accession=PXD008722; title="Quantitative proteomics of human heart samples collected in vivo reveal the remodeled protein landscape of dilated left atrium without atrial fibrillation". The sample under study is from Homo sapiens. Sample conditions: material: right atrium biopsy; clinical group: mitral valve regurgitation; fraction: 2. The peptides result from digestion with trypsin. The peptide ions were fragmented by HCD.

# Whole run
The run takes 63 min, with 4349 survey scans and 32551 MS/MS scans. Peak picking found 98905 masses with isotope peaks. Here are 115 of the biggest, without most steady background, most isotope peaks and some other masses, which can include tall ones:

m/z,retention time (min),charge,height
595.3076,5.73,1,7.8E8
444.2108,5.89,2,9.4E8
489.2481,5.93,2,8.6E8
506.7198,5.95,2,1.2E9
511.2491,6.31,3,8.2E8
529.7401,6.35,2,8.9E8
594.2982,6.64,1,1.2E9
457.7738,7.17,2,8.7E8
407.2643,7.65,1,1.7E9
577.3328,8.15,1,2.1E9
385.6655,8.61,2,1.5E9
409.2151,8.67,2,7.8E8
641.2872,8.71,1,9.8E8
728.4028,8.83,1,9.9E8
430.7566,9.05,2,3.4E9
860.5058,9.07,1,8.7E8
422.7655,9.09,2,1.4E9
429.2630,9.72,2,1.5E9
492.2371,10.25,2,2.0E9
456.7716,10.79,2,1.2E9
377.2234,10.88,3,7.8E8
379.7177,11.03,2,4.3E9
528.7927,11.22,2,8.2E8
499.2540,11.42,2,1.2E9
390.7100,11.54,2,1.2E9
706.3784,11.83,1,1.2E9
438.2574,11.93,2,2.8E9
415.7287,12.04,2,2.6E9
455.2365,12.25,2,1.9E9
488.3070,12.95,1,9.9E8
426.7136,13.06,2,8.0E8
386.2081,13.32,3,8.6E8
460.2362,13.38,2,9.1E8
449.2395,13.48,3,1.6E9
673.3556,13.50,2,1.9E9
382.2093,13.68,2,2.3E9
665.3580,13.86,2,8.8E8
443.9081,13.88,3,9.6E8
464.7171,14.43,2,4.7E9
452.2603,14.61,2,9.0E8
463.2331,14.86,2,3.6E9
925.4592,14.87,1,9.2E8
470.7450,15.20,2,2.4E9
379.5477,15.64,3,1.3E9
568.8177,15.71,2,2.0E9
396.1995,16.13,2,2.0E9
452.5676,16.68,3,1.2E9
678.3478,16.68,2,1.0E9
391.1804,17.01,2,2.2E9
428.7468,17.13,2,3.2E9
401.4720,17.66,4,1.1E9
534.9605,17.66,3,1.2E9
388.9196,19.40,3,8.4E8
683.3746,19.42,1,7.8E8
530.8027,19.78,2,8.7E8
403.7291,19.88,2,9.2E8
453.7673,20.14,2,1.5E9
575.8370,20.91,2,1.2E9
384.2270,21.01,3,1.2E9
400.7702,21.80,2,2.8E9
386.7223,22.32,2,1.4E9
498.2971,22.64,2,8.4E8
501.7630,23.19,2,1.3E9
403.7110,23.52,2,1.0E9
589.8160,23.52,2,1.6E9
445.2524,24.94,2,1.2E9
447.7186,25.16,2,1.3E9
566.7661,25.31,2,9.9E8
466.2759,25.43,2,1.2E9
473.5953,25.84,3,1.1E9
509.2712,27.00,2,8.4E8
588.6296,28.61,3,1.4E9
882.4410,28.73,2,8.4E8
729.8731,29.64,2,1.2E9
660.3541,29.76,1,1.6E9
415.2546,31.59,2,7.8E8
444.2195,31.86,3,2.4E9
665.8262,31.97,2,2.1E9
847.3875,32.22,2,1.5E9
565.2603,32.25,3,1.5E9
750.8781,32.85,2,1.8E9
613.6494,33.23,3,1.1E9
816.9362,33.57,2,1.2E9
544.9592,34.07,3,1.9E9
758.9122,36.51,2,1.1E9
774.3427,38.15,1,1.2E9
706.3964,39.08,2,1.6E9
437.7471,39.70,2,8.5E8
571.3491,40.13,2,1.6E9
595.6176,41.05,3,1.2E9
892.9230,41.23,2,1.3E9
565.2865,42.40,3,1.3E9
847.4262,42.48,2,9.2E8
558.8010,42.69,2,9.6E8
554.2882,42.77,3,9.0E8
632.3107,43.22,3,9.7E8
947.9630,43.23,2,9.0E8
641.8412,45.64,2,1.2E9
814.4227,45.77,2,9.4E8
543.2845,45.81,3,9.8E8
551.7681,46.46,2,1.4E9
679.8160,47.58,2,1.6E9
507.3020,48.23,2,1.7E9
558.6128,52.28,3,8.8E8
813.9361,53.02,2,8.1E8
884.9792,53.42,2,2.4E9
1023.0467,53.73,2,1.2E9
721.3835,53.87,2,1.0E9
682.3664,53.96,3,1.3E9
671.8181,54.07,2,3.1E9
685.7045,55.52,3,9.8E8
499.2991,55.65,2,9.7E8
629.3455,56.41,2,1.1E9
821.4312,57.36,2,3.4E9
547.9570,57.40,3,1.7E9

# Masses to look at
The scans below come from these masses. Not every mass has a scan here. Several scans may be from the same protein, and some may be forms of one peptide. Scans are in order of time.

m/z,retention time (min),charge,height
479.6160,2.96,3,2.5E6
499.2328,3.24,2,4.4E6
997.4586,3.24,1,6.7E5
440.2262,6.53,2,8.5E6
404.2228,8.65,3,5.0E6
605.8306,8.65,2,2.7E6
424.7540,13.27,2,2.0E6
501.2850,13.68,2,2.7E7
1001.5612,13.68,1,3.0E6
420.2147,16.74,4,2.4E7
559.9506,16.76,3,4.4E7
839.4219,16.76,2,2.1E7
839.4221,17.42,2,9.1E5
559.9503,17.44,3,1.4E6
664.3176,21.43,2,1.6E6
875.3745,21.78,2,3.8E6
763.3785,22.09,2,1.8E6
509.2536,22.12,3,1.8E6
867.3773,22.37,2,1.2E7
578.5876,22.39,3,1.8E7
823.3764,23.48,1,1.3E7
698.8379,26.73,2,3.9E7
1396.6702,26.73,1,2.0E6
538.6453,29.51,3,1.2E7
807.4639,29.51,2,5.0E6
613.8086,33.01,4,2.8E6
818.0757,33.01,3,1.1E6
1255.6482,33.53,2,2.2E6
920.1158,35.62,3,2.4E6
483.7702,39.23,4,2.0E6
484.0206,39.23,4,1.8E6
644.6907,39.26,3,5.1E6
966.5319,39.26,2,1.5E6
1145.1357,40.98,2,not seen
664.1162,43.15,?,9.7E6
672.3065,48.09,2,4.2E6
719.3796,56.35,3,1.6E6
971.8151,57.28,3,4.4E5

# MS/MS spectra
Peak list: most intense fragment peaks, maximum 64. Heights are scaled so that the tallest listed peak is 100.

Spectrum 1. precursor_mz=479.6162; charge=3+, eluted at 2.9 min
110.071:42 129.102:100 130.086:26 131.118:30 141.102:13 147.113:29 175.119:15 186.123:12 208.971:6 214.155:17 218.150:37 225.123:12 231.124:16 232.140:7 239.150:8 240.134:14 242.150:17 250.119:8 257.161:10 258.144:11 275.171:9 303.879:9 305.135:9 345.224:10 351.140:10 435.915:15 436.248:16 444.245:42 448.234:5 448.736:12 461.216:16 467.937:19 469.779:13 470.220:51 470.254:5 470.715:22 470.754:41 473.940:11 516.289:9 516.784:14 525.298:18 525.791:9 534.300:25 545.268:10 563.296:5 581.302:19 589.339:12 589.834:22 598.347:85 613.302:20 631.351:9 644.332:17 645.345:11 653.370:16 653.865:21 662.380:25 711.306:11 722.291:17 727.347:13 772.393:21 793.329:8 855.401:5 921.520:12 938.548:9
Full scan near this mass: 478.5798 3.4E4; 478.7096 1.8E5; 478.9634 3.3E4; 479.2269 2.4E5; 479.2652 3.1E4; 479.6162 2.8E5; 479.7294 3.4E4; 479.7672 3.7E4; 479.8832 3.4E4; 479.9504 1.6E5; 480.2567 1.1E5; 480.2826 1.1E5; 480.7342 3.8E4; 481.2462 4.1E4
Likeliest peptide: unidentified

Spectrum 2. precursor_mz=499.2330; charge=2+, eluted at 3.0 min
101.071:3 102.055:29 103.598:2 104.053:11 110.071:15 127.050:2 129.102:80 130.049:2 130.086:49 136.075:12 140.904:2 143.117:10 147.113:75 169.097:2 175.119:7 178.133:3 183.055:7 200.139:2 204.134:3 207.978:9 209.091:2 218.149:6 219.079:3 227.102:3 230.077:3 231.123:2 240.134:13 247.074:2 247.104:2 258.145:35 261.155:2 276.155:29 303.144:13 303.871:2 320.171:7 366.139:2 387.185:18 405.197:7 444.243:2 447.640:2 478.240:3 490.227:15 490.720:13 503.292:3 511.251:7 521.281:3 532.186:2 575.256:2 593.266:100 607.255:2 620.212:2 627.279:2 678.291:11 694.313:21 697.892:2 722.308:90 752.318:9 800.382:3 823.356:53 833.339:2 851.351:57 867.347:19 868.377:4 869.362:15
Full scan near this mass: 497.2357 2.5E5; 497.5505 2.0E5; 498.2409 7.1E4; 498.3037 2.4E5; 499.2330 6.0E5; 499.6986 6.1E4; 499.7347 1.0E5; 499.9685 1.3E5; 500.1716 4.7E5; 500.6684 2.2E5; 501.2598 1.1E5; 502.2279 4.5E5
Likeliest peptide: YRASDEEK
Posterior probability: 0.99
Annotation: 147.11 = y1 +K, 276.16 = y2 +E, 405.20 = y3 +E, 607.26 = y5 +SD, 678.29 = y6 +A, 320.17 = b2 +YR, 478.24 = b4 +AS, 593.27 = b5 +D, 722.31 = b6 +E, 851.35 = b7 +E, 129.10 = y1-H2O, 130.09 = y1-NH3, 258.15 = y2-H2O, 387.19 = y3-H2O, 303.14 = b2-NH3, 575.26 = b5-H2O, 833.34 = b7-H2O, 694.31 = a6, 823.36 = a7, 490.23 = parent-H2O 2+, 490.72 = parent-NH3 2+, 102.06 = imm E, 136.08 = imm Y

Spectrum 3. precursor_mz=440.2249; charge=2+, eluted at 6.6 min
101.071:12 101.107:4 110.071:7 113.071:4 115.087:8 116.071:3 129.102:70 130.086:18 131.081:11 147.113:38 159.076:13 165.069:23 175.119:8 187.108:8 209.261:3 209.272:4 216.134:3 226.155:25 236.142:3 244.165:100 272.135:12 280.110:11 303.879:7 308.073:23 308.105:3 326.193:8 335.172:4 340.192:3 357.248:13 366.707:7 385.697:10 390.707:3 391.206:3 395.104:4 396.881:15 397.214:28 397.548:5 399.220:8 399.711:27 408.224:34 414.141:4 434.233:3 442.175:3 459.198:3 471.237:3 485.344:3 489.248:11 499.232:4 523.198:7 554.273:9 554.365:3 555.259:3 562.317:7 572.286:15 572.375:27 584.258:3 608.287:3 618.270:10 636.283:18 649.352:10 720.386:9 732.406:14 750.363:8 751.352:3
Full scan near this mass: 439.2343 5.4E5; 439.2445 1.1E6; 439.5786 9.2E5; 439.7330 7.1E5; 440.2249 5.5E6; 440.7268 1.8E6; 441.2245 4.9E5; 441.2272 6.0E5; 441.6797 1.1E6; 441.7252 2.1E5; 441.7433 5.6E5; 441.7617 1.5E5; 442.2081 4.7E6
Likeliest peptide: M(ox)C(cam)SKLPK
Posterior probability: 0.99
Annotation: 147.11 = y1 +K, 244.17 = y2 +P, 357.25 = y3 +L, 485.34 = y4 +K, 572.38 = y5 +S, 732.41 = y6 +C(cam), 366.71 = y6 2+, 308.07 = b2 +M(ox)C(cam), 395.10 = b3 +S, 523.20 = b4 +K, 636.28 = b5 +L, 129.10 = y1-H2O, 130.09 = y1-NH3, 226.16 = y2-H2O, 554.37 = y5-H2O, 459.20 = b4-CH4SO, 572.29 = b5-CH4SO, 618.27 = b5-H2O, 608.29 = a5, 408.22 = parent-CH4SO 2+, 489.25 = internal C(cam)SKL, 101.11 = imm K

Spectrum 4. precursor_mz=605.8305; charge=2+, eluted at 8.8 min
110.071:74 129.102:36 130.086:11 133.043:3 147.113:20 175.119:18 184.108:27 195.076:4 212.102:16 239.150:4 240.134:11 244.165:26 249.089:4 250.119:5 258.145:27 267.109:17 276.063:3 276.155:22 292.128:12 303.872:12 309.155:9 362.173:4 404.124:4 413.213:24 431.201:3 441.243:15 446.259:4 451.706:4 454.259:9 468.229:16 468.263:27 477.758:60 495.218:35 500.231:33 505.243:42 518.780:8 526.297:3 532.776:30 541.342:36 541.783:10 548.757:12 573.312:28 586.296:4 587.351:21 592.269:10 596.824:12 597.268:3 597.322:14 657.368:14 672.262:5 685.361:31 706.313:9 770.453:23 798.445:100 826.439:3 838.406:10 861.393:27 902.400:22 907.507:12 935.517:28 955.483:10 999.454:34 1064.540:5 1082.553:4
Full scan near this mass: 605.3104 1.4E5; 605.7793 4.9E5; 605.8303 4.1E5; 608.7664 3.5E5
Likeliest peptide: VRESNVLHEK
Posterior probability: 0.99
Annotation: 147.11 = y1 +K, 276.16 = y2 +E, 413.21 = y3 +H, 526.30 = y4 +L, 826.44 = y7 +SNV, 955.48 = y8 +E, 586.30 = b5, 685.36 = b6 +V, 798.45 = b7 +L, 1064.54 = b9 +HE, 532.78 = b9 2+, 129.10 = y1-H2O, 130.09 = y1-NH3, 258.15 = y2-H2O, 239.15 = b2-NH3, 657.37 = a6, 770.45 = a7, 596.82 = parent-H2O 2+, 597.32 = parent-NH3 2+, 110.07 = imm H

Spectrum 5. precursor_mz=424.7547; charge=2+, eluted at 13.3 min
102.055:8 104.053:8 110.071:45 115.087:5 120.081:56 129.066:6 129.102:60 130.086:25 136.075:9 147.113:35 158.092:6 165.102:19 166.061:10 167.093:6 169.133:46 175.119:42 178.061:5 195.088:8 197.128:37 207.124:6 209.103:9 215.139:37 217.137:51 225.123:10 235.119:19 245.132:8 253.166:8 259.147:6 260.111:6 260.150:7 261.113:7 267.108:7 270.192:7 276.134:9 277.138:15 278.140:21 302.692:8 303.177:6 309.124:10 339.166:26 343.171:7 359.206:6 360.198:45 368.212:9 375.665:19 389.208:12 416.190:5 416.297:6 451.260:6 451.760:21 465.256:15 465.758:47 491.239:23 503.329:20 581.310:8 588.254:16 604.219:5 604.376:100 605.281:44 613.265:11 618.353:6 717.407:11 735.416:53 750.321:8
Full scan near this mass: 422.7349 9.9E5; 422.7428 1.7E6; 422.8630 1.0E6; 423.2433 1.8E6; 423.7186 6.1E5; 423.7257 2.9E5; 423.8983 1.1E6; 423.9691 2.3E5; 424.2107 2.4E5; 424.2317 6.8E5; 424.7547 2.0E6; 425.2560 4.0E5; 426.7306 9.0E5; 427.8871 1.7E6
Likeliest peptide: IMTSLKR
Posterior probability: 0.98
Annotation: 175.12 = y1 +R, 416.30 = y3 +LK, 503.33 = y4 +S, 604.38 = y5 +T, 302.69 = y5 2+, 735.42 = y6 +M, 368.21 = y6 2+, 245.13 = b2 +IM, 158.09 = y1-NH3, 717.41 = y6-H2O, 359.21 = y6-H2O 2+, 217.14 = a2, 104.05 = imm M

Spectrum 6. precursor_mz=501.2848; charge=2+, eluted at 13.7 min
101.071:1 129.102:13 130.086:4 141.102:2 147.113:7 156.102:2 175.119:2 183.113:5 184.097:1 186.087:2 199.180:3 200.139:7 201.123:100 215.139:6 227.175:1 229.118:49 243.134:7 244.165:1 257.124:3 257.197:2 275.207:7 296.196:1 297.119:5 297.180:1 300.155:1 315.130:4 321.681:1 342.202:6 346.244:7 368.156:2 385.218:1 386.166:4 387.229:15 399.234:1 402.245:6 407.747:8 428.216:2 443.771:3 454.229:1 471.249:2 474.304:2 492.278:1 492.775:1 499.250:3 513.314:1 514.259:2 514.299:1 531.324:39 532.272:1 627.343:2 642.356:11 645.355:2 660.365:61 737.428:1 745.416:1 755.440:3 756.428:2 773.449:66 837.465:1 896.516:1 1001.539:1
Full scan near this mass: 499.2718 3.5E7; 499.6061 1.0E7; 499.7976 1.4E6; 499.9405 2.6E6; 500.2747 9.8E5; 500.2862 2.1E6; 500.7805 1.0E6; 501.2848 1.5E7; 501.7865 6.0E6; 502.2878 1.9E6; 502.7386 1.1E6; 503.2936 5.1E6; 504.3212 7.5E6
Likeliest peptide: DLLEGQAKK
Posterior probability: 0.99
Annotation: 147.11 = y1 +K, 275.21 = y2 +K, 346.24 = y3 +A, 474.30 = y4 +Q, 531.32 = y5 +G, 660.37 = y6 +E, 773.45 = y7 +L, 387.23 = y7 2+, 443.77 = y8 2+ +L, 229.12 = b2 +DL, 342.20 = b3 +L, 471.25 = b4 +E, 129.10 = y1-H2O, 130.09 = y1-NH3, 257.20 = y2-H2O, 514.30 = y5-NH3, 642.36 = y6-H2O, 321.68 = y6-H2O 2+, 755.44 = y7-H2O, 756.43 = y7-NH3, 201.12 = a2, 492.28 = parent-H2O 2+, 492.78 = parent-NH3 2+, 186.09 = internal GQ, 199.18 = internal LL-CO, 200.14 = internal AK, 215.14 = internal LE-CO, 227.18 = internal LL, 243.13 = internal LE, 257.12 = internal GQA, 297.12 = internal EGQ-H2O, 300.16 = internal LEG, 315.13 = internal EGQ, 385.22 = internal GQAK, 386.17 = internal EGQA, 428.22 = internal LEGQ, 101.07 = imm Q

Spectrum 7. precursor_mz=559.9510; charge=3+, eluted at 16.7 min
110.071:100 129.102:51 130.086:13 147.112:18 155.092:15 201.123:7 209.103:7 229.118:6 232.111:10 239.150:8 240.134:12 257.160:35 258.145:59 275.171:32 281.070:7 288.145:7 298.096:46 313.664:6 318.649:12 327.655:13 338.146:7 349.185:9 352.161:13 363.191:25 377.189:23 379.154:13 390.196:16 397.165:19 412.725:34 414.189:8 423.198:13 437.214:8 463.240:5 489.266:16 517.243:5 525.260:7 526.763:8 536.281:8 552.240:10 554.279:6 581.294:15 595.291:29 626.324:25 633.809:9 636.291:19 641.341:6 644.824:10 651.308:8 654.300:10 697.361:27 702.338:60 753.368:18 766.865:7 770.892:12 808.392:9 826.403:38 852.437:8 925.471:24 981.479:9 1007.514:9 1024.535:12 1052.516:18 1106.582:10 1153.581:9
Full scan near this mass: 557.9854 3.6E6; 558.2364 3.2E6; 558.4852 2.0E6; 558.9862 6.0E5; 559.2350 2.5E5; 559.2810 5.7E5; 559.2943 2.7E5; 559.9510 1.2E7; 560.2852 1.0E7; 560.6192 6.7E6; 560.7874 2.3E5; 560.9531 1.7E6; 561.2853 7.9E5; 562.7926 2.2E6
Likeliest peptide: HC(cam)VKEVVEAHVDQK
Posterior probability: 0.99
Annotation: 147.11 = y1 +K, 275.17 = y2 +Q, 390.20 = y3 +D, 489.27 = y4 +V, 626.32 = y5 +H, 313.66 = y5 2+, 697.36 = y6 +A, 349.19 = y6 2+, 826.40 = y7 +E, 925.47 = y8 +V, 463.24 = y8 2+, 1024.54 = y9 +V, 1153.58 = y10 +E, 641.34 = y11 2+ +K, 770.89 = y13 2+ +C(cam)V, 298.10 = b2 +HC(cam), 397.17 = b3 +V, 525.26 = b4 +K, 654.30 = b5 +E, 327.66 = b5 2+, 753.37 = b6 +V, 377.19 = b6 2+, 852.44 = b7 +V, 981.48 = b8 +E, 1052.52 = b9 +A, 526.76 = b9 2+, 595.29 = b10 2+ +H, 644.82 = b11 2+ +V, 702.34 = b12 2+ +D, 129.10 = y1-H2O, 130.09 = y1-NH3, 257.16 = y2-H2O, 258.15 = y2-NH3, 808.39 = y7-H2O, 1007.51 = y9-NH3, 379.15 = b3-H2O, 636.29 = b5-H2O, 318.65 = b5-H2O 2+, 554.28 = parent-NH3 3+, 201.12 = internal EV-CO, 209.10 = internal AH, 229.12 = internal EV, 338.15 = internal EAH, 352.16 = internal HVD, 423.20 = internal AHVD, 437.21 = internal VEAH, 517.24 = internal C(cam)VKE, 110.07 = imm H

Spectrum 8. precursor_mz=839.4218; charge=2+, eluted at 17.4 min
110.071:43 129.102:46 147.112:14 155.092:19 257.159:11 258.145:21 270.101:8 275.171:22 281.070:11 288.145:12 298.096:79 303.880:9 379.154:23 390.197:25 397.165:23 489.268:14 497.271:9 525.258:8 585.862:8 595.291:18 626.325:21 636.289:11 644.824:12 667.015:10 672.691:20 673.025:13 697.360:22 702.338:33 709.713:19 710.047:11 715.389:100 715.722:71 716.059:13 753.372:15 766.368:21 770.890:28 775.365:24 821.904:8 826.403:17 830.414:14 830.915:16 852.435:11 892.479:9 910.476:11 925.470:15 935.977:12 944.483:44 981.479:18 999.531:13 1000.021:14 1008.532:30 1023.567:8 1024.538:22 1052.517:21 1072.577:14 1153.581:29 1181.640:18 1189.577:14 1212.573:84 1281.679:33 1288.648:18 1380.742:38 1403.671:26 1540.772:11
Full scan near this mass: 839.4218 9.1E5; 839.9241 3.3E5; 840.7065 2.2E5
Same neutral mass as scan 7, at another charge. Shared peaks include that scan's y4, y5, y6, y7, y8, y9, y10 and y13 2+.
Likeliest peptide: HC(cam)VKEVVEAHVDQK
Posterior probability: 0.99
Annotation: 147.11 = y1 +K, 275.17 = y2 +Q, 390.20 = y3 +D, 489.27 = y4 +V, 626.33 = y5 +H, 697.36 = y6 +A, 826.40 = y7 +E, 925.47 = y8 +V, 1024.54 = y9 +V, 1153.58 = y10 +E, 1281.68 = y11 +K, 1380.74 = y12 +V, 1540.77 = y13 +C(cam), 770.89 = y13 2+, 298.10 = b2 +HC(cam), 397.17 = b3 +V, 525.26 = b4 +K, 753.37 = b6 +EV, 852.44 = b7 +V, 981.48 = b8 +E, 1052.52 = b9 +A, 1189.58 = b10 +H, 595.29 = b10 2+, 1288.65 = b11 +V, 644.82 = b11 2+, 1403.67 = b12 +D, 702.34 = b12 2+, 766.37 = b13 2+ +Q, 129.10 = y1-H2O, 257.16 = y2-H2O, 258.15 = y2-NH3, 379.15 = b3-H2O, 636.29 = b5-H2O, 270.10 = a2, 830.41 = parent-H2O 2+, 830.92 = parent-NH3 2+, 110.07 = imm H

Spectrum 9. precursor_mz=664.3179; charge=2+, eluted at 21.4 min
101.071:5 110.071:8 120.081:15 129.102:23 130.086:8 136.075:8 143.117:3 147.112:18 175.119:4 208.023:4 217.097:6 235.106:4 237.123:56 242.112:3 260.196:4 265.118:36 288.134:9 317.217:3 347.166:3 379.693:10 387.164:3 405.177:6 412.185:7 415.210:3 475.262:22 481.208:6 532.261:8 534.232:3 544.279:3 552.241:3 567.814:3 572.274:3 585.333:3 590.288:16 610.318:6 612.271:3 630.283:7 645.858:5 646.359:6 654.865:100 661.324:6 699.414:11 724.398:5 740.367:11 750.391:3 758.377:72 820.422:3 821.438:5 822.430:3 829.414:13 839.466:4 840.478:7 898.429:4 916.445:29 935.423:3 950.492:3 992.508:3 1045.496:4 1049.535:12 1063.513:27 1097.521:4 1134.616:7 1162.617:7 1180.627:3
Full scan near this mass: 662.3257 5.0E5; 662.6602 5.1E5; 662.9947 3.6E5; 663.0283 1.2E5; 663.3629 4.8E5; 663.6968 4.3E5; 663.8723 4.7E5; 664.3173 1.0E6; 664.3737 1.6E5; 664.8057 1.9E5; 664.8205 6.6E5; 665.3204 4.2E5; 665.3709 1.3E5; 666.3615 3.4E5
Likeliest peptide: TYFSAPAN(deam)GRDK
Posterior probability: 0.99
Annotation: 147.11 = y1 +K, 475.26 = y4 +GRD, 590.29 = y5 +N(deam), 661.32 = y6 +A, 758.38 = y7 +P, 379.69 = y7 2+, 829.41 = y8 +A, 415.21 = y8 2+, 916.45 = y9 +S, 1063.51 = y10 +F, 532.26 = y10 2+, 265.12 = b2 +TY, 412.19 = b3 +F, 129.10 = y1-H2O, 130.09 = y1-NH3, 572.27 = y5-H2O, 740.37 = y7-H2O, 898.43 = y9-H2O, 1045.50 = y10-H2O, 481.21 = b4-H2O, 552.24 = b5-H2O, 237.12 = a2, 217.10 = internal FS-H2O, 235.11 = internal FS, 612.27 = internal PAN(deam)GRD, 120.08 = imm F, 136.08 = imm Y

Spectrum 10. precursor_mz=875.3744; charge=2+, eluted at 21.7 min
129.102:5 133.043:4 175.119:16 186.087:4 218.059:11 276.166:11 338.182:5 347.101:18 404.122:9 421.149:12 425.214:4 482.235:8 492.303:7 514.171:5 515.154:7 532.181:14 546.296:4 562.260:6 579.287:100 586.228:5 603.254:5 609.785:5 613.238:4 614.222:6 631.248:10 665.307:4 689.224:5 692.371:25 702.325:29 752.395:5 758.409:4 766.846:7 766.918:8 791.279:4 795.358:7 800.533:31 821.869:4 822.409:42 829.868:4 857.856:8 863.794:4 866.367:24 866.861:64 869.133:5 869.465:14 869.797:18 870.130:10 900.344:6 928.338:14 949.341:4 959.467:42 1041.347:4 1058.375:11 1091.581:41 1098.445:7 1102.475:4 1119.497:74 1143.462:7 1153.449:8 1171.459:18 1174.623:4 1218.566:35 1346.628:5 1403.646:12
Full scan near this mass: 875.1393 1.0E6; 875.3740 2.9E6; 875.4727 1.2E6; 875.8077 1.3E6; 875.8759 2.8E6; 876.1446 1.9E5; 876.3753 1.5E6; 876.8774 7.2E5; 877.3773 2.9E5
Likeliest peptide: no peptide assigned

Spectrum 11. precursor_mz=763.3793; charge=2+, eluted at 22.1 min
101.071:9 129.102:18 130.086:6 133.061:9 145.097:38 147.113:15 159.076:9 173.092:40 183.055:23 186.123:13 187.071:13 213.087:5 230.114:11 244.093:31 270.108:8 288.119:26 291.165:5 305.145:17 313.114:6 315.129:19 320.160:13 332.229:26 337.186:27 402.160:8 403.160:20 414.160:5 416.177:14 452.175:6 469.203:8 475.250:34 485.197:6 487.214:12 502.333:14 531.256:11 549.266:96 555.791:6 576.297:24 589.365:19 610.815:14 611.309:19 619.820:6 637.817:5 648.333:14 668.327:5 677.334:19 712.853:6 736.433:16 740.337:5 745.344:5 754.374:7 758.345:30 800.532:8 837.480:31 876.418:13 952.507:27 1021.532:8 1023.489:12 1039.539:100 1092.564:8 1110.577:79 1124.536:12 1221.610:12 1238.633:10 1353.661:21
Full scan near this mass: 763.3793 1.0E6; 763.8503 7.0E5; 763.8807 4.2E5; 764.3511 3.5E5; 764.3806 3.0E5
Likeliest peptide: TAN(deam)QASDTFSGIGKK
Posterior probability: 0.99
Annotation: 147.11 = y1 +K, 332.23 = y3 +GK, 502.33 = y5 +GI, 589.37 = y6 +S, 736.43 = y7 +F, 837.48 = y8 +T, 952.51 = y9 +D, 1039.54 = y10 +S, 1110.58 = y11 +A, 555.79 = y11 2+, 1238.63 = y12 +Q, 619.82 = y12 2+, 1353.66 = y13 +N(deam), 677.33 = y13 2+, 712.85 = y14 2+ +A, 173.09 = b2 +TA, 288.12 = b3 +N(deam), 416.18 = b4 +Q, 487.21 = b5 +A, 129.10 = y1-H2O, 130.09 = y1-NH3, 1021.53 = y10-H2O, 1092.56 = y11-H2O, 1221.61 = y12-NH3, 610.82 = y12-H2O 2+, 611.31 = y12-NH3 2+, 668.33 = y13-H2O 2+, 270.11 = b3-H2O, 469.20 = b5-H2O, 145.10 = a2, 754.37 = parent-H2O 2+, 159.08 = internal AS, 186.12 = internal GK, 187.07 = internal AN(deam), 244.09 = internal N(deam)Q, 315.13 = internal AN(deam)Q, 402.16 = internal N(deam)QAS, 101.07 = imm Q

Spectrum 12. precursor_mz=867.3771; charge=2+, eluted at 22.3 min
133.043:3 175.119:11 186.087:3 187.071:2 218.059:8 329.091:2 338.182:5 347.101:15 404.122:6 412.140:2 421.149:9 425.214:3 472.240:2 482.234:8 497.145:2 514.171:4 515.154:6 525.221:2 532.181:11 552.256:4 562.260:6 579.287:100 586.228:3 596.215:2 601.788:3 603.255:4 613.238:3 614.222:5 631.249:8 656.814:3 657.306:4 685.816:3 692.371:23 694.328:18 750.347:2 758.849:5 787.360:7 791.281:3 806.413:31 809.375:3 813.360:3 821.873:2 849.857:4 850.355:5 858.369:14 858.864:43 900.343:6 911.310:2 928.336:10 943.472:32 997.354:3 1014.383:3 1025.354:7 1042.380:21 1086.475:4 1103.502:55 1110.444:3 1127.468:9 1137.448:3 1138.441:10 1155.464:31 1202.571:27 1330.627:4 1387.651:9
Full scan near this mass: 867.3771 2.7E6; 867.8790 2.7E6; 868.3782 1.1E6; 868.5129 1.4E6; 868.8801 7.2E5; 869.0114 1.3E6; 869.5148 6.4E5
Likeliest peptide: C(cam)GEGQVC(cam)HNLPGSYR
Posterior probability: 0.99
Annotation: 175.12 = y1 +R, 338.18 = y2 +Y, 425.21 = y3 +S, 482.23 = y4 +G, 579.29 = y5 +P, 692.37 = y6 +L, 806.41 = y7 +N, 943.47 = y8 +H, 472.24 = y8 2+, 1103.50 = y9 +C(cam), 552.26 = y9 2+, 1202.57 = y10 +V, 601.79 = y10 2+, 1330.63 = y11 +Q, 1387.65 = y12 +G, 694.33 = y12 2+, 758.85 = y13 2+ +E, 787.36 = y14 2+ +G, 218.06 = b2 +C(cam)G, 347.10 = b3 +E, 404.12 = b4 +G, 532.18 = b5 +Q, 631.25 = b6 +V, 791.28 = b7 +C(cam), 928.34 = b8 +H, 1042.38 = b9 +N, 1155.46 = b10 +L, 562.26 = y5-NH3, 1086.48 = y9-NH3, 656.81 = y11-H2O 2+, 657.31 = y11-NH3 2+, 685.82 = y12-NH3 2+, 329.09 = b3-H2O, 514.17 = b5-H2O, 515.15 = b5-NH3, 613.24 = b6-H2O, 614.22 = b6-NH3, 911.31 = b8-NH3, 1025.35 = b9-NH3, 1137.45 = b10-H2O, 1138.44 = b10-NH3, 133.04 = a1, 603.26 = a6, 900.34 = a8, 1014.38 = a9, 1127.47 = a10, 858.37 = parent-H2O 2+, 858.86 = parent-NH3 2+, 186.09 = internal GQ, 187.07 = internal GE, 412.14 = internal C(cam)HN, 525.22 = internal QVC(cam)H

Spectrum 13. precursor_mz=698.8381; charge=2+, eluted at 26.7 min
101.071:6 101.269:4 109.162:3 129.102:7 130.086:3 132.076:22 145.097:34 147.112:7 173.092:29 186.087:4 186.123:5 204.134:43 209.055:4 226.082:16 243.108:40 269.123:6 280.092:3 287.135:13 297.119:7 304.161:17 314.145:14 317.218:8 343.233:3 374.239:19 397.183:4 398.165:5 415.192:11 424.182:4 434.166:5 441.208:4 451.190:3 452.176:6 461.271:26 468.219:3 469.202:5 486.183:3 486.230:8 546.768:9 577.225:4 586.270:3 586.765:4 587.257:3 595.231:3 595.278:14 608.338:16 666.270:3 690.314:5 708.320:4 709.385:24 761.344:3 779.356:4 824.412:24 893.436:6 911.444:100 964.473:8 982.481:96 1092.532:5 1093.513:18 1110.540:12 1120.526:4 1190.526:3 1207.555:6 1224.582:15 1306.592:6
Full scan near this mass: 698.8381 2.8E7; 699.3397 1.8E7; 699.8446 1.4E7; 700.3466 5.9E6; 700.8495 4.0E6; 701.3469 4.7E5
Relative to scan 11, the neutral mass is about 129.08 Da lighter. Recurring here: scan 11's b2 and y1. Shifted by that mass: that scan's y13 to 1224.58 (y12 here).
Likeliest peptide: TANQASDTFSGIGK
Posterior probability: 0.99
Annotation: 147.11 = y1 +K, 204.13 = y2 +G, 317.22 = y3 +I, 374.24 = y4 +G, 461.27 = y5 +S, 608.34 = y6 +F, 709.39 = y7 +T, 824.41 = y8 +D, 911.44 = y9 +S, 982.48 = y10 +A, 1110.54 = y11 +Q, 1224.58 = y12 +N, 173.09 = b2 +TA, 287.14 = b3 +N, 415.19 = b4 +Q, 486.23 = b5 +A, 129.10 = y1-H2O, 130.09 = y1-NH3, 186.12 = y2-H2O, 893.44 = y9-H2O, 964.47 = y10-H2O, 1092.53 = y11-H2O, 1093.51 = y11-NH3, 546.77 = y11-H2O 2+, 1207.56 = y12-NH3, 269.12 = b3-H2O, 397.18 = b4-H2O, 398.17 = b4-NH3, 468.22 = b5-H2O, 469.20 = b5-NH3, 145.10 = a2, 186.09 = internal AN, 243.11 = internal NQ, 314.15 = internal ANQ, 101.07 = imm Q

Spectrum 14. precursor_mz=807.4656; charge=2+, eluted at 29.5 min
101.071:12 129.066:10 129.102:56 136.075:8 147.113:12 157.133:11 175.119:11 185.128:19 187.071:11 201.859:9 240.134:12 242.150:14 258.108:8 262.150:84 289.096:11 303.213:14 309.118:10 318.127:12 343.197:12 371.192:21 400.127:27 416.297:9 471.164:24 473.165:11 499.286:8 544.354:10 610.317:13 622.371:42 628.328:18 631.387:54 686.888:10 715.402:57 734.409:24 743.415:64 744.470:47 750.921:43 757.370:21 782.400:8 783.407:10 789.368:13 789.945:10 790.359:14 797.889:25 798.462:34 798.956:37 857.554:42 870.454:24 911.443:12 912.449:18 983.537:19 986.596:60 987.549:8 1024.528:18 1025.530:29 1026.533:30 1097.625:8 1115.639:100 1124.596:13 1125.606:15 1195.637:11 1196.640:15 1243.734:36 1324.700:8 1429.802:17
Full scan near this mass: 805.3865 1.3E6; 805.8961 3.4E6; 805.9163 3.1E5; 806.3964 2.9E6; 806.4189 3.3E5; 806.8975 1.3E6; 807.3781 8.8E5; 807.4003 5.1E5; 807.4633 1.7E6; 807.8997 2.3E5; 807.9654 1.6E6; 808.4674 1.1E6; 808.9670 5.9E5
Likeliest peptide: LAGEKEELLSQIRK
Posterior probability: 0.99
Annotation: 147.11 = y1 +K, 303.21 = y2 +R, 416.30 = y3 +I, 544.35 = y4 +Q, 631.39 = y5 +S, 744.47 = y6 +L, 857.55 = y7 +L, 986.60 = y8 +E, 1115.64 = y9 +E, 1243.73 = y10 +K, 622.37 = y10 2+, 686.89 = y11 2+ +E, 1429.80 = y12 +G, 715.40 = y12 2+, 750.92 = y13 2+ +A, 185.13 = b2 +LA, 242.15 = b3 +G, 371.19 = b4 +E, 499.29 = b5 +K, 628.33 = b6 +E, 757.37 = b7 +E, 870.45 = b8 +L, 983.54 = b9 +L, 734.41 = b13 2+, 129.10 = y1-H2O, 1097.63 = y9-H2O, 610.32 = b6-H2O, 157.13 = a2, 343.20 = a4, 798.46 = parent-H2O 2+, 798.96 = parent-NH3 2+, 129.07 = internal AG, 187.07 = internal GE, 258.11 = internal AGE, 101.07 = imm Q

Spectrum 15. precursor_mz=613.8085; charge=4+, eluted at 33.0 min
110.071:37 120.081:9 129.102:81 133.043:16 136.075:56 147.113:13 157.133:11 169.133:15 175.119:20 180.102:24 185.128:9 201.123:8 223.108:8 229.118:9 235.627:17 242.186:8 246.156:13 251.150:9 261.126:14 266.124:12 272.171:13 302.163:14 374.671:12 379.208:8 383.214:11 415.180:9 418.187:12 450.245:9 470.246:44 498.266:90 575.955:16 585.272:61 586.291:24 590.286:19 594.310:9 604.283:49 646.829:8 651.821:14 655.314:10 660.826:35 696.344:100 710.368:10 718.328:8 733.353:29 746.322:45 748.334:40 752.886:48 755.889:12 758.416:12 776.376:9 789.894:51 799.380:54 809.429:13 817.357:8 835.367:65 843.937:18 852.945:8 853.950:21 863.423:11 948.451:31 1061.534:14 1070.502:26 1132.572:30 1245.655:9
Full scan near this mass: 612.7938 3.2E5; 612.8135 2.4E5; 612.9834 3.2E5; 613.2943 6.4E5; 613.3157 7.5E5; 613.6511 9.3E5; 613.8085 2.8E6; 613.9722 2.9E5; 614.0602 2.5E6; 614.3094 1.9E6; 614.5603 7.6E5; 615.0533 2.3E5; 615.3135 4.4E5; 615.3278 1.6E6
Likeliest peptide: VRENSC(cam)PVGAHIAILSYN(deam)SHAR
Posterior probability: 0.99
Annotation: 175.12 = y1 +R, 246.16 = y2 +A, 383.21 = y3 +H, 470.25 = y4 +S, 235.63 = y4 2+, 585.27 = y5 +N(deam), 748.33 = y6 +Y, 374.67 = y6 2+, 835.37 = y7 +S, 418.19 = y7 2+, 948.45 = y8 +L, 1061.53 = y9 +I, 1132.57 = y10 +A, 1245.66 = y11 +I, 755.89 = y14 2+ +GAH, 853.95 = y16 2+ +PV, 586.29 = b5, 746.32 = b6 +C(cam), 1070.50 = b10, 604.28 = b11 2+ +H, 660.83 = b12 2+ +I, 696.34 = b13 2+ +A, 752.89 = b14 2+ +I, 809.43 = b15 2+ +L, 852.95 = b16 2+ +S, 817.36 = y7-H2O, 120.08 = b2-NH3 2+, 651.82 = b12-H2O 2+, 843.94 = b16-H2O 2+, 718.33 = a6, 157.13 = internal IA-CO, 185.13 = internal IA, 201.12 = internal LS, 251.15 = internal HI, 266.12 = internal GAH, 379.21 = internal GAHI, 110.07 = imm H, 133.04 = imm C(cam), 136.08 = imm Y

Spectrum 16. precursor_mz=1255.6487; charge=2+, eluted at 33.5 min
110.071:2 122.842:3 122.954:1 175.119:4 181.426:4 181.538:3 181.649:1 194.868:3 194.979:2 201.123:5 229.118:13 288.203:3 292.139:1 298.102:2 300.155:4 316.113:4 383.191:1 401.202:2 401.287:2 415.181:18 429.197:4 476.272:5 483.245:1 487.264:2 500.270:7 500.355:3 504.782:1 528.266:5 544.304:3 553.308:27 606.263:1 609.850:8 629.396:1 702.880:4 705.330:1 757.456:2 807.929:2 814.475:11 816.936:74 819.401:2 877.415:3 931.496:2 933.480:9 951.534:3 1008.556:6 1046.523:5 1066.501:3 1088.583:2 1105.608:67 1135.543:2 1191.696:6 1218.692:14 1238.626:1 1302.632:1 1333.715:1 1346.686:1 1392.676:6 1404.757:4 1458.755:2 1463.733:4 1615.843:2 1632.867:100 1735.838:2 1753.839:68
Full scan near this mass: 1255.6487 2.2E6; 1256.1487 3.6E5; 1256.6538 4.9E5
Likeliest peptide: no peptide assigned

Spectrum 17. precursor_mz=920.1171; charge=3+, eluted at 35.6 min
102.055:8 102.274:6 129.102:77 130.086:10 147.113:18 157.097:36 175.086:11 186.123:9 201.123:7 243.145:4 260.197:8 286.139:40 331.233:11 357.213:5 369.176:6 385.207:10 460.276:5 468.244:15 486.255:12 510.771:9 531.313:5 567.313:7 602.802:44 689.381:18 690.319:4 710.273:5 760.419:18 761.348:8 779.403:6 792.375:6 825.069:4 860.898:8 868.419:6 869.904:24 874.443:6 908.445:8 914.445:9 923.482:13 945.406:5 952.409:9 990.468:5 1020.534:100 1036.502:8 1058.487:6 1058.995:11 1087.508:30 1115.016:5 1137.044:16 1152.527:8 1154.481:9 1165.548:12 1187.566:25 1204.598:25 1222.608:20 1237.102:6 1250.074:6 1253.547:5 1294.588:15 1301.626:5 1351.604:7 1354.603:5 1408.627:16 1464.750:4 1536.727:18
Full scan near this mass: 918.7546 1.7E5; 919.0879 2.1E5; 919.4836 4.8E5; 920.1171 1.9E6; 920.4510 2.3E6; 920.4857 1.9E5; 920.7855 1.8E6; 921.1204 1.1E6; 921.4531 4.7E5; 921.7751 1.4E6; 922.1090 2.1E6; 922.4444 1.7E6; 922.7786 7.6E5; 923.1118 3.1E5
Likeliest peptide: GVEVTVGHEQEEGGKW(ox)PYAGTAEAIK
Posterior probability: 0.90
Annotation: 147.11 = y1 +K, 260.20 = y2 +I, 331.23 = y3 +A, 460.28 = y4 +E, 531.31 = y5 +A, 689.38 = y7 +GT, 760.42 = y8 +A, 923.48 = y9 +Y, 1020.53 = y10 +P, 510.77 = y10 2+, 1222.61 = y11 +W(ox), 1464.75 = y14 +GGK, 990.47 = y18 2+, 1059.00 = y19 2+ +H, 1087.51 = y20 2+ +G, 1137.04 = y21 2+ +V, 1187.57 = y22 2+ +T, 1237.10 = y23 2+ +V, 825.07 = y23 3+, 1301.63 = y24 2+ +E, 157.10 = b2 +GV, 286.14 = b3 +E, 385.21 = b4 +V, 486.26 = b5 +T, 779.40 = b8 +VGH, 908.45 = b9 +E, 1036.50 = b10 +Q, 1165.55 = b11 +E, 1294.59 = b12 +E, 1351.60 = b13 +G, 1408.63 = b14 +G, 1536.73 = b15 +K, 869.90 = b16 2+ +W(ox), 1250.07 = b24 2+, 130.09 = y1-NH3, 1204.60 = y11-H2O, 602.80 = y11-H2O 2+, 468.24 = b5-H2O, 567.31 = b6-H2O, 860.90 = b16-H2O 2+, 129.10 = a2, 357.21 = a4, 914.45 = parent-NH3 3+, 186.12 = internal GK, 201.12 = internal VT, 243.15 = internal GGK, 102.06 = imm E

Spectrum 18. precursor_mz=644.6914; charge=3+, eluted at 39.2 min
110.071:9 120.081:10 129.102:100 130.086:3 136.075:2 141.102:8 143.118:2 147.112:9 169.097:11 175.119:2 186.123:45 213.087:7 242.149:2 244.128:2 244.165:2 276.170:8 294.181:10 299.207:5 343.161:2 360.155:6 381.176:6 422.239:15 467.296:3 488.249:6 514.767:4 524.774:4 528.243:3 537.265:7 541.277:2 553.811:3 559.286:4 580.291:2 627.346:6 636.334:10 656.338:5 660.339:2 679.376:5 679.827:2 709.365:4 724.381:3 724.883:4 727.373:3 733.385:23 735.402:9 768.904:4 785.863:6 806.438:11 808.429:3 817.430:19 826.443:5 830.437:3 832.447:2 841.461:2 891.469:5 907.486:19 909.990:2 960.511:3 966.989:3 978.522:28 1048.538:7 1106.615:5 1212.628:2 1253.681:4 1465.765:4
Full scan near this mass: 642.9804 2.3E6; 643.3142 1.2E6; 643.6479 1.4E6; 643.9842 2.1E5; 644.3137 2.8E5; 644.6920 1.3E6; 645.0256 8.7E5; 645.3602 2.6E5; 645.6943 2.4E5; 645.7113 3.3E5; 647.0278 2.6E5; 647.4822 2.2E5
Likeliest peptide: IGKPAPDFKATAVVDGAFK
Posterior probability: 0.99
Annotation: 147.11 = y1 +K, 294.18 = y2 +F, 422.24 = y4 +GA, 537.27 = y5 +D, 636.33 = y6 +V, 735.40 = y7 +V, 806.44 = y8 +A, 907.49 = y9 +T, 978.52 = y10 +A, 1106.62 = y11 +K, 553.81 = y11 2+, 1253.68 = y12 +F, 627.35 = y12 2+, 1465.77 = y14 +PD, 733.39 = y14 2+, 768.90 = y15 2+ +A, 817.43 = y16 2+ +P, 909.99 = y18 2+ +GK, 299.21 = b3 +IGK, 467.30 = b5 +PA, 679.38 = b7 +PD, 826.44 = b8 +F, 129.10 = y1-H2O, 130.09 = y1-NH3, 276.17 = y2-H2O, 960.51 = y10-H2O, 724.38 = y14-H2O 2+, 141.10 = b3-H2O 2+, 808.43 = b8-H2O, 143.12 = a2, 169.10 = internal PA, 186.12 = internal GK, 213.09 = internal PD, 244.13 = internal ATA, 343.16 = internal VDGA, 360.16 = internal PDF, 381.18 = internal PAPD, 488.25 = internal PDFK, 528.24 = internal PAPDF, 559.29 = internal PDFKA, 656.34 = internal PAPDFK, 120.08 = imm F, 724.88 = y14-H2O 2+ isotope

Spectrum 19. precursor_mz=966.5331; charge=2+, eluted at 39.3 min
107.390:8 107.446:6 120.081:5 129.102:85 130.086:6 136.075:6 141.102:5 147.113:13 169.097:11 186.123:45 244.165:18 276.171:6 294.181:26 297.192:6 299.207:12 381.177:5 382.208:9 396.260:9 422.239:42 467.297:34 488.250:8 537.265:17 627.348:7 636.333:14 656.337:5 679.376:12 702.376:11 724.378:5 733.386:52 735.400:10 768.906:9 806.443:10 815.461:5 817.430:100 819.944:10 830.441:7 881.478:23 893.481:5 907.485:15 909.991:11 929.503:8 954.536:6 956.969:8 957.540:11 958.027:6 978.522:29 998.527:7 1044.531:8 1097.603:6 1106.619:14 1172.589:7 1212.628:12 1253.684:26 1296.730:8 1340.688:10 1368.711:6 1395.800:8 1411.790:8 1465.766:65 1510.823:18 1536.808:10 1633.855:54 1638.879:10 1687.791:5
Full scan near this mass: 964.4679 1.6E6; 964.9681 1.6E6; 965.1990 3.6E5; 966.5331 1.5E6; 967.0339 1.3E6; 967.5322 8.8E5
The same neutral mass as scan 18, at another charge and at about the same time. The peaks in common include that scan's y11, y12, y12 2+, y14, y14 2+, y15 2+, y16 2+ and y18 2+.
Likeliest peptide: IGKPAPDFKATAVVDGAFK
Posterior probability: 0.99
Annotation: 147.11 = y1 +K, 294.18 = y2 +F, 422.24 = y4 +GA, 537.27 = y5 +D, 636.33 = y6 +V, 735.40 = y7 +V, 806.44 = y8 +A, 907.49 = y9 +T, 978.52 = y10 +A, 1106.62 = y11 +K, 1253.68 = y12 +F, 627.35 = y12 2+, 1368.71 = y13 +D, 1465.77 = y14 +P, 733.39 = y14 2+, 1536.81 = y15 +A, 768.91 = y15 2+, 1633.86 = y16 +P, 817.43 = y16 2+, 881.48 = y17 2+ +K, 909.99 = y18 2+ +G, 299.21 = b3 +IGK, 396.26 = b4 +P, 467.30 = b5 +A, 679.38 = b7 +PD, 954.54 = b9 +FK, 1296.73 = b13, 1395.80 = b14 +V, 1510.82 = b15 +D, 1638.88 = b17 +GA, 819.94 = b17 2+, 893.48 = b18 2+ +F, 129.10 = y1-H2O, 130.09 = y1-NH3, 276.17 = y2-H2O, 724.38 = y14-H2O 2+, 141.10 = internal PA-CO, 169.10 = internal PA, 186.12 = internal GK, 297.19 = internal KPA, 381.18 = internal PAPD, 488.25 = internal PDFK, 656.34 = internal PAPDFK, 120.08 = imm F

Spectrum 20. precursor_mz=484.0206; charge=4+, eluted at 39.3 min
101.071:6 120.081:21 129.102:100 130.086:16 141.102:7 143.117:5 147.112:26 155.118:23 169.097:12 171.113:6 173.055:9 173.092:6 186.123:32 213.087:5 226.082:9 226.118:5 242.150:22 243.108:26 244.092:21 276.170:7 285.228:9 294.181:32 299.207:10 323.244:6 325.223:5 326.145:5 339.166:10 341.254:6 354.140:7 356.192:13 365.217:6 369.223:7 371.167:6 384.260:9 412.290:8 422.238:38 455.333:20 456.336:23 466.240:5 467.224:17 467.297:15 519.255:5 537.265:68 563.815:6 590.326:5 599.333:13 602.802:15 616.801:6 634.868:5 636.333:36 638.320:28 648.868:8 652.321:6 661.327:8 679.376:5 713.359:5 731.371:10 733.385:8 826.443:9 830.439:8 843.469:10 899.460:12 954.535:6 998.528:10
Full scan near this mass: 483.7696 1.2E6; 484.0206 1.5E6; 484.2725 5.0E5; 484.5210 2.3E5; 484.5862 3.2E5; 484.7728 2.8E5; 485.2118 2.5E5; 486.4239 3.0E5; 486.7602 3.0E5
Likeliest peptide: IGKPAPDFKATAVVDGAFK isolated at M+1
Posterior probability: 0.99
Annotation: 147.11 = y1 +K, 294.18 = y2 +F, 365.22 = y3 +A, 422.24 = y4 +G, 537.27 = y5 +D, 636.33 = y6 +V, 733.39 = y14 2+, 171.11 = b2 +IG, 299.21 = b3 +K, 467.30 = b5 +PA, 679.38 = b7 +PD, 826.44 = b8 +F, 954.54 = b9 +K, 563.82 = b11 2+ +AT, 599.33 = b12 2+ +A, 648.87 = b13 2+ +V, 129.10 = y1-H2O, 130.09 = y1-NH3, 276.17 = y2-H2O, 519.26 = y5-H2O, 141.10 = b3-H2O 2+, 590.33 = b12-H2O 2+, 143.12 = a2, 244.09 = internal DGA, 120.08 = imm F

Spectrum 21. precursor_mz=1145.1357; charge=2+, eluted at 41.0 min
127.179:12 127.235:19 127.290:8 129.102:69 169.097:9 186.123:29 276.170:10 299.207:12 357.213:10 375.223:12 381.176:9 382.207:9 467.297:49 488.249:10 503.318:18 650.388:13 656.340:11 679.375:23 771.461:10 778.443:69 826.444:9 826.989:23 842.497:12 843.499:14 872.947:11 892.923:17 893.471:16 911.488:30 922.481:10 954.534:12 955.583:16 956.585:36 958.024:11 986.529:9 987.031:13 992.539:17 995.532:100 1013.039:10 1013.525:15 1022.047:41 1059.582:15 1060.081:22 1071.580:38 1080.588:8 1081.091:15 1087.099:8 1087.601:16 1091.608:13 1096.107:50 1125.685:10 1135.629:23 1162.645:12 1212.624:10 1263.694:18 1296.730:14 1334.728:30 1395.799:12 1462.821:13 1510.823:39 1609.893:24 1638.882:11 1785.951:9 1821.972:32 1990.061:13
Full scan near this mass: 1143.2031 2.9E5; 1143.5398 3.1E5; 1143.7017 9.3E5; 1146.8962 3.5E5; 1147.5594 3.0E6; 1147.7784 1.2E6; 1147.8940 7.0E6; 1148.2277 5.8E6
Likeliest peptide: IGKPAPDFKATAVVDGAFKEVK isolated at M+1
Posterior probability: 0.99
Annotation: 375.22 = y3 +EVK, 503.32 = y4 +K, 650.39 = y5 +F, 778.44 = y7 +GA, 893.47 = y8 +D, 992.54 = y9 +V, 1091.61 = y10 +V, 1162.65 = y11 +A, 1263.69 = y12 +T, 1334.73 = y13 +A, 1462.82 = y14 +K, 1609.89 = y15 +F, 1821.97 = y17 +PD, 911.49 = y17 2+, 1990.06 = y19 +PA, 995.53 = y19 2+, 1059.58 = y20 2+ +K, 299.21 = b3 +IGK, 467.30 = b5 +PA, 679.38 = b7 +PD, 826.44 = b8 +F, 954.53 = b9 +K, 1296.73 = b13, 1395.80 = b14 +V, 1510.82 = b15 +D, 1638.88 = b17 +GA, 1785.95 = b18 +F, 1022.05 = b20 2+ +KE, 1071.58 = b21 2+ +V, 129.10 = y1-H2O, 357.21 = y3-H2O, 986.53 = y19-H2O 2+, 1013.04 = b20-H2O 2+, 1013.53 = b20-NH3 2+, 1135.63 = parent-H2O 2+, 169.10 = internal PA, 186.12 = internal GK, 276.17 = internal FK, 381.18 = internal PAPD, 488.25 = internal PDFK, 656.34 = internal PAPDFK, 987.03 = y19-H2O 2+ isotope, 1060.08 = y20 2+ isotope

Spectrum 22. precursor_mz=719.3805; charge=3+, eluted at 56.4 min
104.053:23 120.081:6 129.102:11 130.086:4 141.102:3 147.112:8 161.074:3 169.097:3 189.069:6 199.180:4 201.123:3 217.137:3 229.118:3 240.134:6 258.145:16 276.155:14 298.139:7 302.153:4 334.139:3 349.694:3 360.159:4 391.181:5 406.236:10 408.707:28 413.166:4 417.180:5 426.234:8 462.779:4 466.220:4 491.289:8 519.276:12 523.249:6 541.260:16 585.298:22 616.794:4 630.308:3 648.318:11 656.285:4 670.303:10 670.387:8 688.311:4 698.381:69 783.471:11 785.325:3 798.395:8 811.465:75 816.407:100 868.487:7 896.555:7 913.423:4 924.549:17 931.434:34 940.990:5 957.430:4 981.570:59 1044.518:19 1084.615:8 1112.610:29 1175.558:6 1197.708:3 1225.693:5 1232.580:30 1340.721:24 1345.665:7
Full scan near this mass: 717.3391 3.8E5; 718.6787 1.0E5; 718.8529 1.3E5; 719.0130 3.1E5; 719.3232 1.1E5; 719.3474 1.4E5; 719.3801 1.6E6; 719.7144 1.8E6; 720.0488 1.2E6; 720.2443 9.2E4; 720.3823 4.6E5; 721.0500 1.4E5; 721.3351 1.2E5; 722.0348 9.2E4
Likeliest peptide: N(deam)RELAILLGMLDPAEKDEK
Posterior probability: 0.98
Annotation: 147.11 = y1 +K, 276.16 = y2 +E, 391.18 = y3 +D, 519.28 = y4 +K, 648.32 = y5 +E, 816.41 = y7 +PA, 408.71 = y7 2+, 931.43 = y8 +D, 466.22 = y8 2+, 1044.52 = y9 +L, 1175.56 = y10 +M, 1232.58 = y11 +G, 616.79 = y11 2+, 1345.67 = y12 +L, 585.30 = b5, 698.38 = b6 +I, 349.69 = b6 2+, 811.47 = b7 +L, 406.24 = b7 2+, 924.55 = b8 +L, 462.78 = b8 2+, 981.57 = b9 +G, 491.29 = b9 2+, 1112.61 = b10 +M, 1225.69 = b11 +L, 1340.72 = b12 +D, 940.99 = b17 2+, 129.10 = y1-H2O, 130.09 = y1-NH3, 258.15 = y2-H2O, 630.31 = y5-H2O, 798.40 = y7-H2O, 913.42 = y8-H2O, 670.39 = a6, 783.47 = a7, 896.56 = a8, 1084.62 = a10, 141.10 = internal PA-CO, 161.07 = internal GM-CO, 169.10 = internal PA, 189.07 = internal GM, 201.12 = internal LD-CO, 229.12 = internal LD, 298.14 = internal PAE, 302.15 = internal LGM, 360.16 = internal MLD, 413.17 = internal DPAE, 417.18 = internal GMLD, 426.23 = internal PAEK, 541.26 = internal PAEKD, 670.30 = internal PAEKDE, 104.05 = imm M

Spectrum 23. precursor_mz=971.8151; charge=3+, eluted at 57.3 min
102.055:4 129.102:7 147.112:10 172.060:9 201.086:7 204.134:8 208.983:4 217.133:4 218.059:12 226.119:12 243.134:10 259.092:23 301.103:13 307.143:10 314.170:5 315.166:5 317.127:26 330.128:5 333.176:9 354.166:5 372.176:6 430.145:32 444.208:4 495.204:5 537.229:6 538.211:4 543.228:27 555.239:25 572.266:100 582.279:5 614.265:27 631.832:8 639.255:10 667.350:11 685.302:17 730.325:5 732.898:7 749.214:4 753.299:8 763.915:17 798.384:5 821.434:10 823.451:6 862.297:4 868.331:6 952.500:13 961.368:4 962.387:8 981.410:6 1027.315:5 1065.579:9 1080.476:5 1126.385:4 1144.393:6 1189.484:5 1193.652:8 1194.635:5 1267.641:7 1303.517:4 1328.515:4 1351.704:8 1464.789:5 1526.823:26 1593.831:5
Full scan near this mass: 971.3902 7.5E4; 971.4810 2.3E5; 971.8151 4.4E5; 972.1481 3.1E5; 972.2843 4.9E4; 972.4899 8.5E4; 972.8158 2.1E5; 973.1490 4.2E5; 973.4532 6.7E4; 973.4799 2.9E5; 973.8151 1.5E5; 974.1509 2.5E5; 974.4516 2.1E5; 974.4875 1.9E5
Likeliest peptide: no reliable match

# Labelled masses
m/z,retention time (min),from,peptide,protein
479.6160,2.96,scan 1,unassigned,-
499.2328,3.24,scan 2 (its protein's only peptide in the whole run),YRASDEEK,HDHD2 (rests on one peptide)
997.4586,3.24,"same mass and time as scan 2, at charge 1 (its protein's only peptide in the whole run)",YRASDEEK,HDHD2 (rests on one peptide)
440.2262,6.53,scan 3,M(ox)C(cam)SKLPK,PSAP
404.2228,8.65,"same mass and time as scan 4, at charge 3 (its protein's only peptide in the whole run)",VRESNVLHEK,BPNT2 (rests on one peptide)
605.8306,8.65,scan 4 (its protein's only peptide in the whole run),VRESNVLHEK,BPNT2 (rests on one peptide)
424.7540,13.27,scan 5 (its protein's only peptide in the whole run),IMTSLKR,RMDN2 (rests on one peptide)
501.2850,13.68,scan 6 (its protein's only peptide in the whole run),DLLEGQAKK,DNAJC19 (rests on one peptide)
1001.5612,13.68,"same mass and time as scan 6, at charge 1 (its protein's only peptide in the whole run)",DLLEGQAKK,DNAJC19 (rests on one peptide)
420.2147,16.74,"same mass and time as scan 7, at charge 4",HC(cam)VKEVVEAHVDQK,GATD3
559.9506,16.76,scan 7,HC(cam)VKEVVEAHVDQK,GATD3
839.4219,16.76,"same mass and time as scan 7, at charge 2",HC(cam)VKEVVEAHVDQK,GATD3
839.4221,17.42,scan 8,HC(cam)VKEVVEAHVDQK,GATD3
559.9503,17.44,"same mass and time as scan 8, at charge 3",HC(cam)VKEVVEAHVDQK,GATD3
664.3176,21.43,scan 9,TYFSAPAN(deam)GRDK,COL6A6
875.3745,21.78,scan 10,unassigned,-
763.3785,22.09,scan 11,TAN(deam)QASDTFSGIGKK,ADIRF
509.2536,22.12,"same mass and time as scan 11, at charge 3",TAN(deam)QASDTFSGIGKK,ADIRF
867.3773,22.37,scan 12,C(cam)GEGQVC(cam)HNLPGSYR,FBLN2
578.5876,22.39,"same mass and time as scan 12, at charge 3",C(cam)GEGQVC(cam)HNLPGSYR,FBLN2
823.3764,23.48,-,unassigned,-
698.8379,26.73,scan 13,TANQASDTFSGIGK,ADIRF
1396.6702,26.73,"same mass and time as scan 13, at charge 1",TANQASDTFSGIGK,ADIRF
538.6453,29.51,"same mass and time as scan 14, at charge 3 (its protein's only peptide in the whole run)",LAGEKEELLSQIRK,LRRFIP2 (rests on one peptide)
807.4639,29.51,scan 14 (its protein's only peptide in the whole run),LAGEKEELLSQIRK,LRRFIP2 (rests on one peptide)
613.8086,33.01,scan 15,VRENSC(cam)PVGAHIAILSYN(deam)SHAR,COL6A6
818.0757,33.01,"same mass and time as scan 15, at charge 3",VRENSC(cam)PVGAHIAILSYN(deam)SHAR,COL6A6
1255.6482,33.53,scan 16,unassigned,-
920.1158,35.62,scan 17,GVEVTVGHEQEEGGKW(ox)PYAGTAEAIK,GATD3
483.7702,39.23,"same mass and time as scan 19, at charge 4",IGKPAPDFKATAVVDGAFK,PRDX2
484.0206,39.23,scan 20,IGKPAPDFKATAVVDGAFK isolated at M+1,PRDX2
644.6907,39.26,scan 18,IGKPAPDFKATAVVDGAFK,PRDX2
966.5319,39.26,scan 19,IGKPAPDFKATAVVDGAFK,PRDX2
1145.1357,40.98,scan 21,IGKPAPDFKATAVVDGAFKEVK isolated at M+1,PRDX2
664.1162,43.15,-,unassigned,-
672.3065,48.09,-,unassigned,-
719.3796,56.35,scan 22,N(deam)RELAILLGMLDPAEKDEK,PRDX6
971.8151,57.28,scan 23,unassigned,-

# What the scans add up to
- Scans 7, 8 and 17: 2 peptides of Glutamine amidotransferase-like class 1 domain-containing protein 3, mitochondrial (GATD3, P0DPI2). These scans cover residues 189-214 and 220-233 of its 268 residues.
- Scans 9 and 15: 2 peptides of Collagen alpha-6(VI) chain (COL6A6, A6NMZ7). These scans cover residues 117-128 and 1789-1810 of its 2263 residues.
- Scans 11 and 13: 2 peptides of Adipogenesis regulatory factor (ADIRF, Q15847). These scans cover residues 57-71 of its 76 residues.
- Scans 18, 19, 20 and 21: 2 peptides of Peroxiredoxin-2 (PRDX2, P32119). These scans cover residues 8-29 of its 198 residues.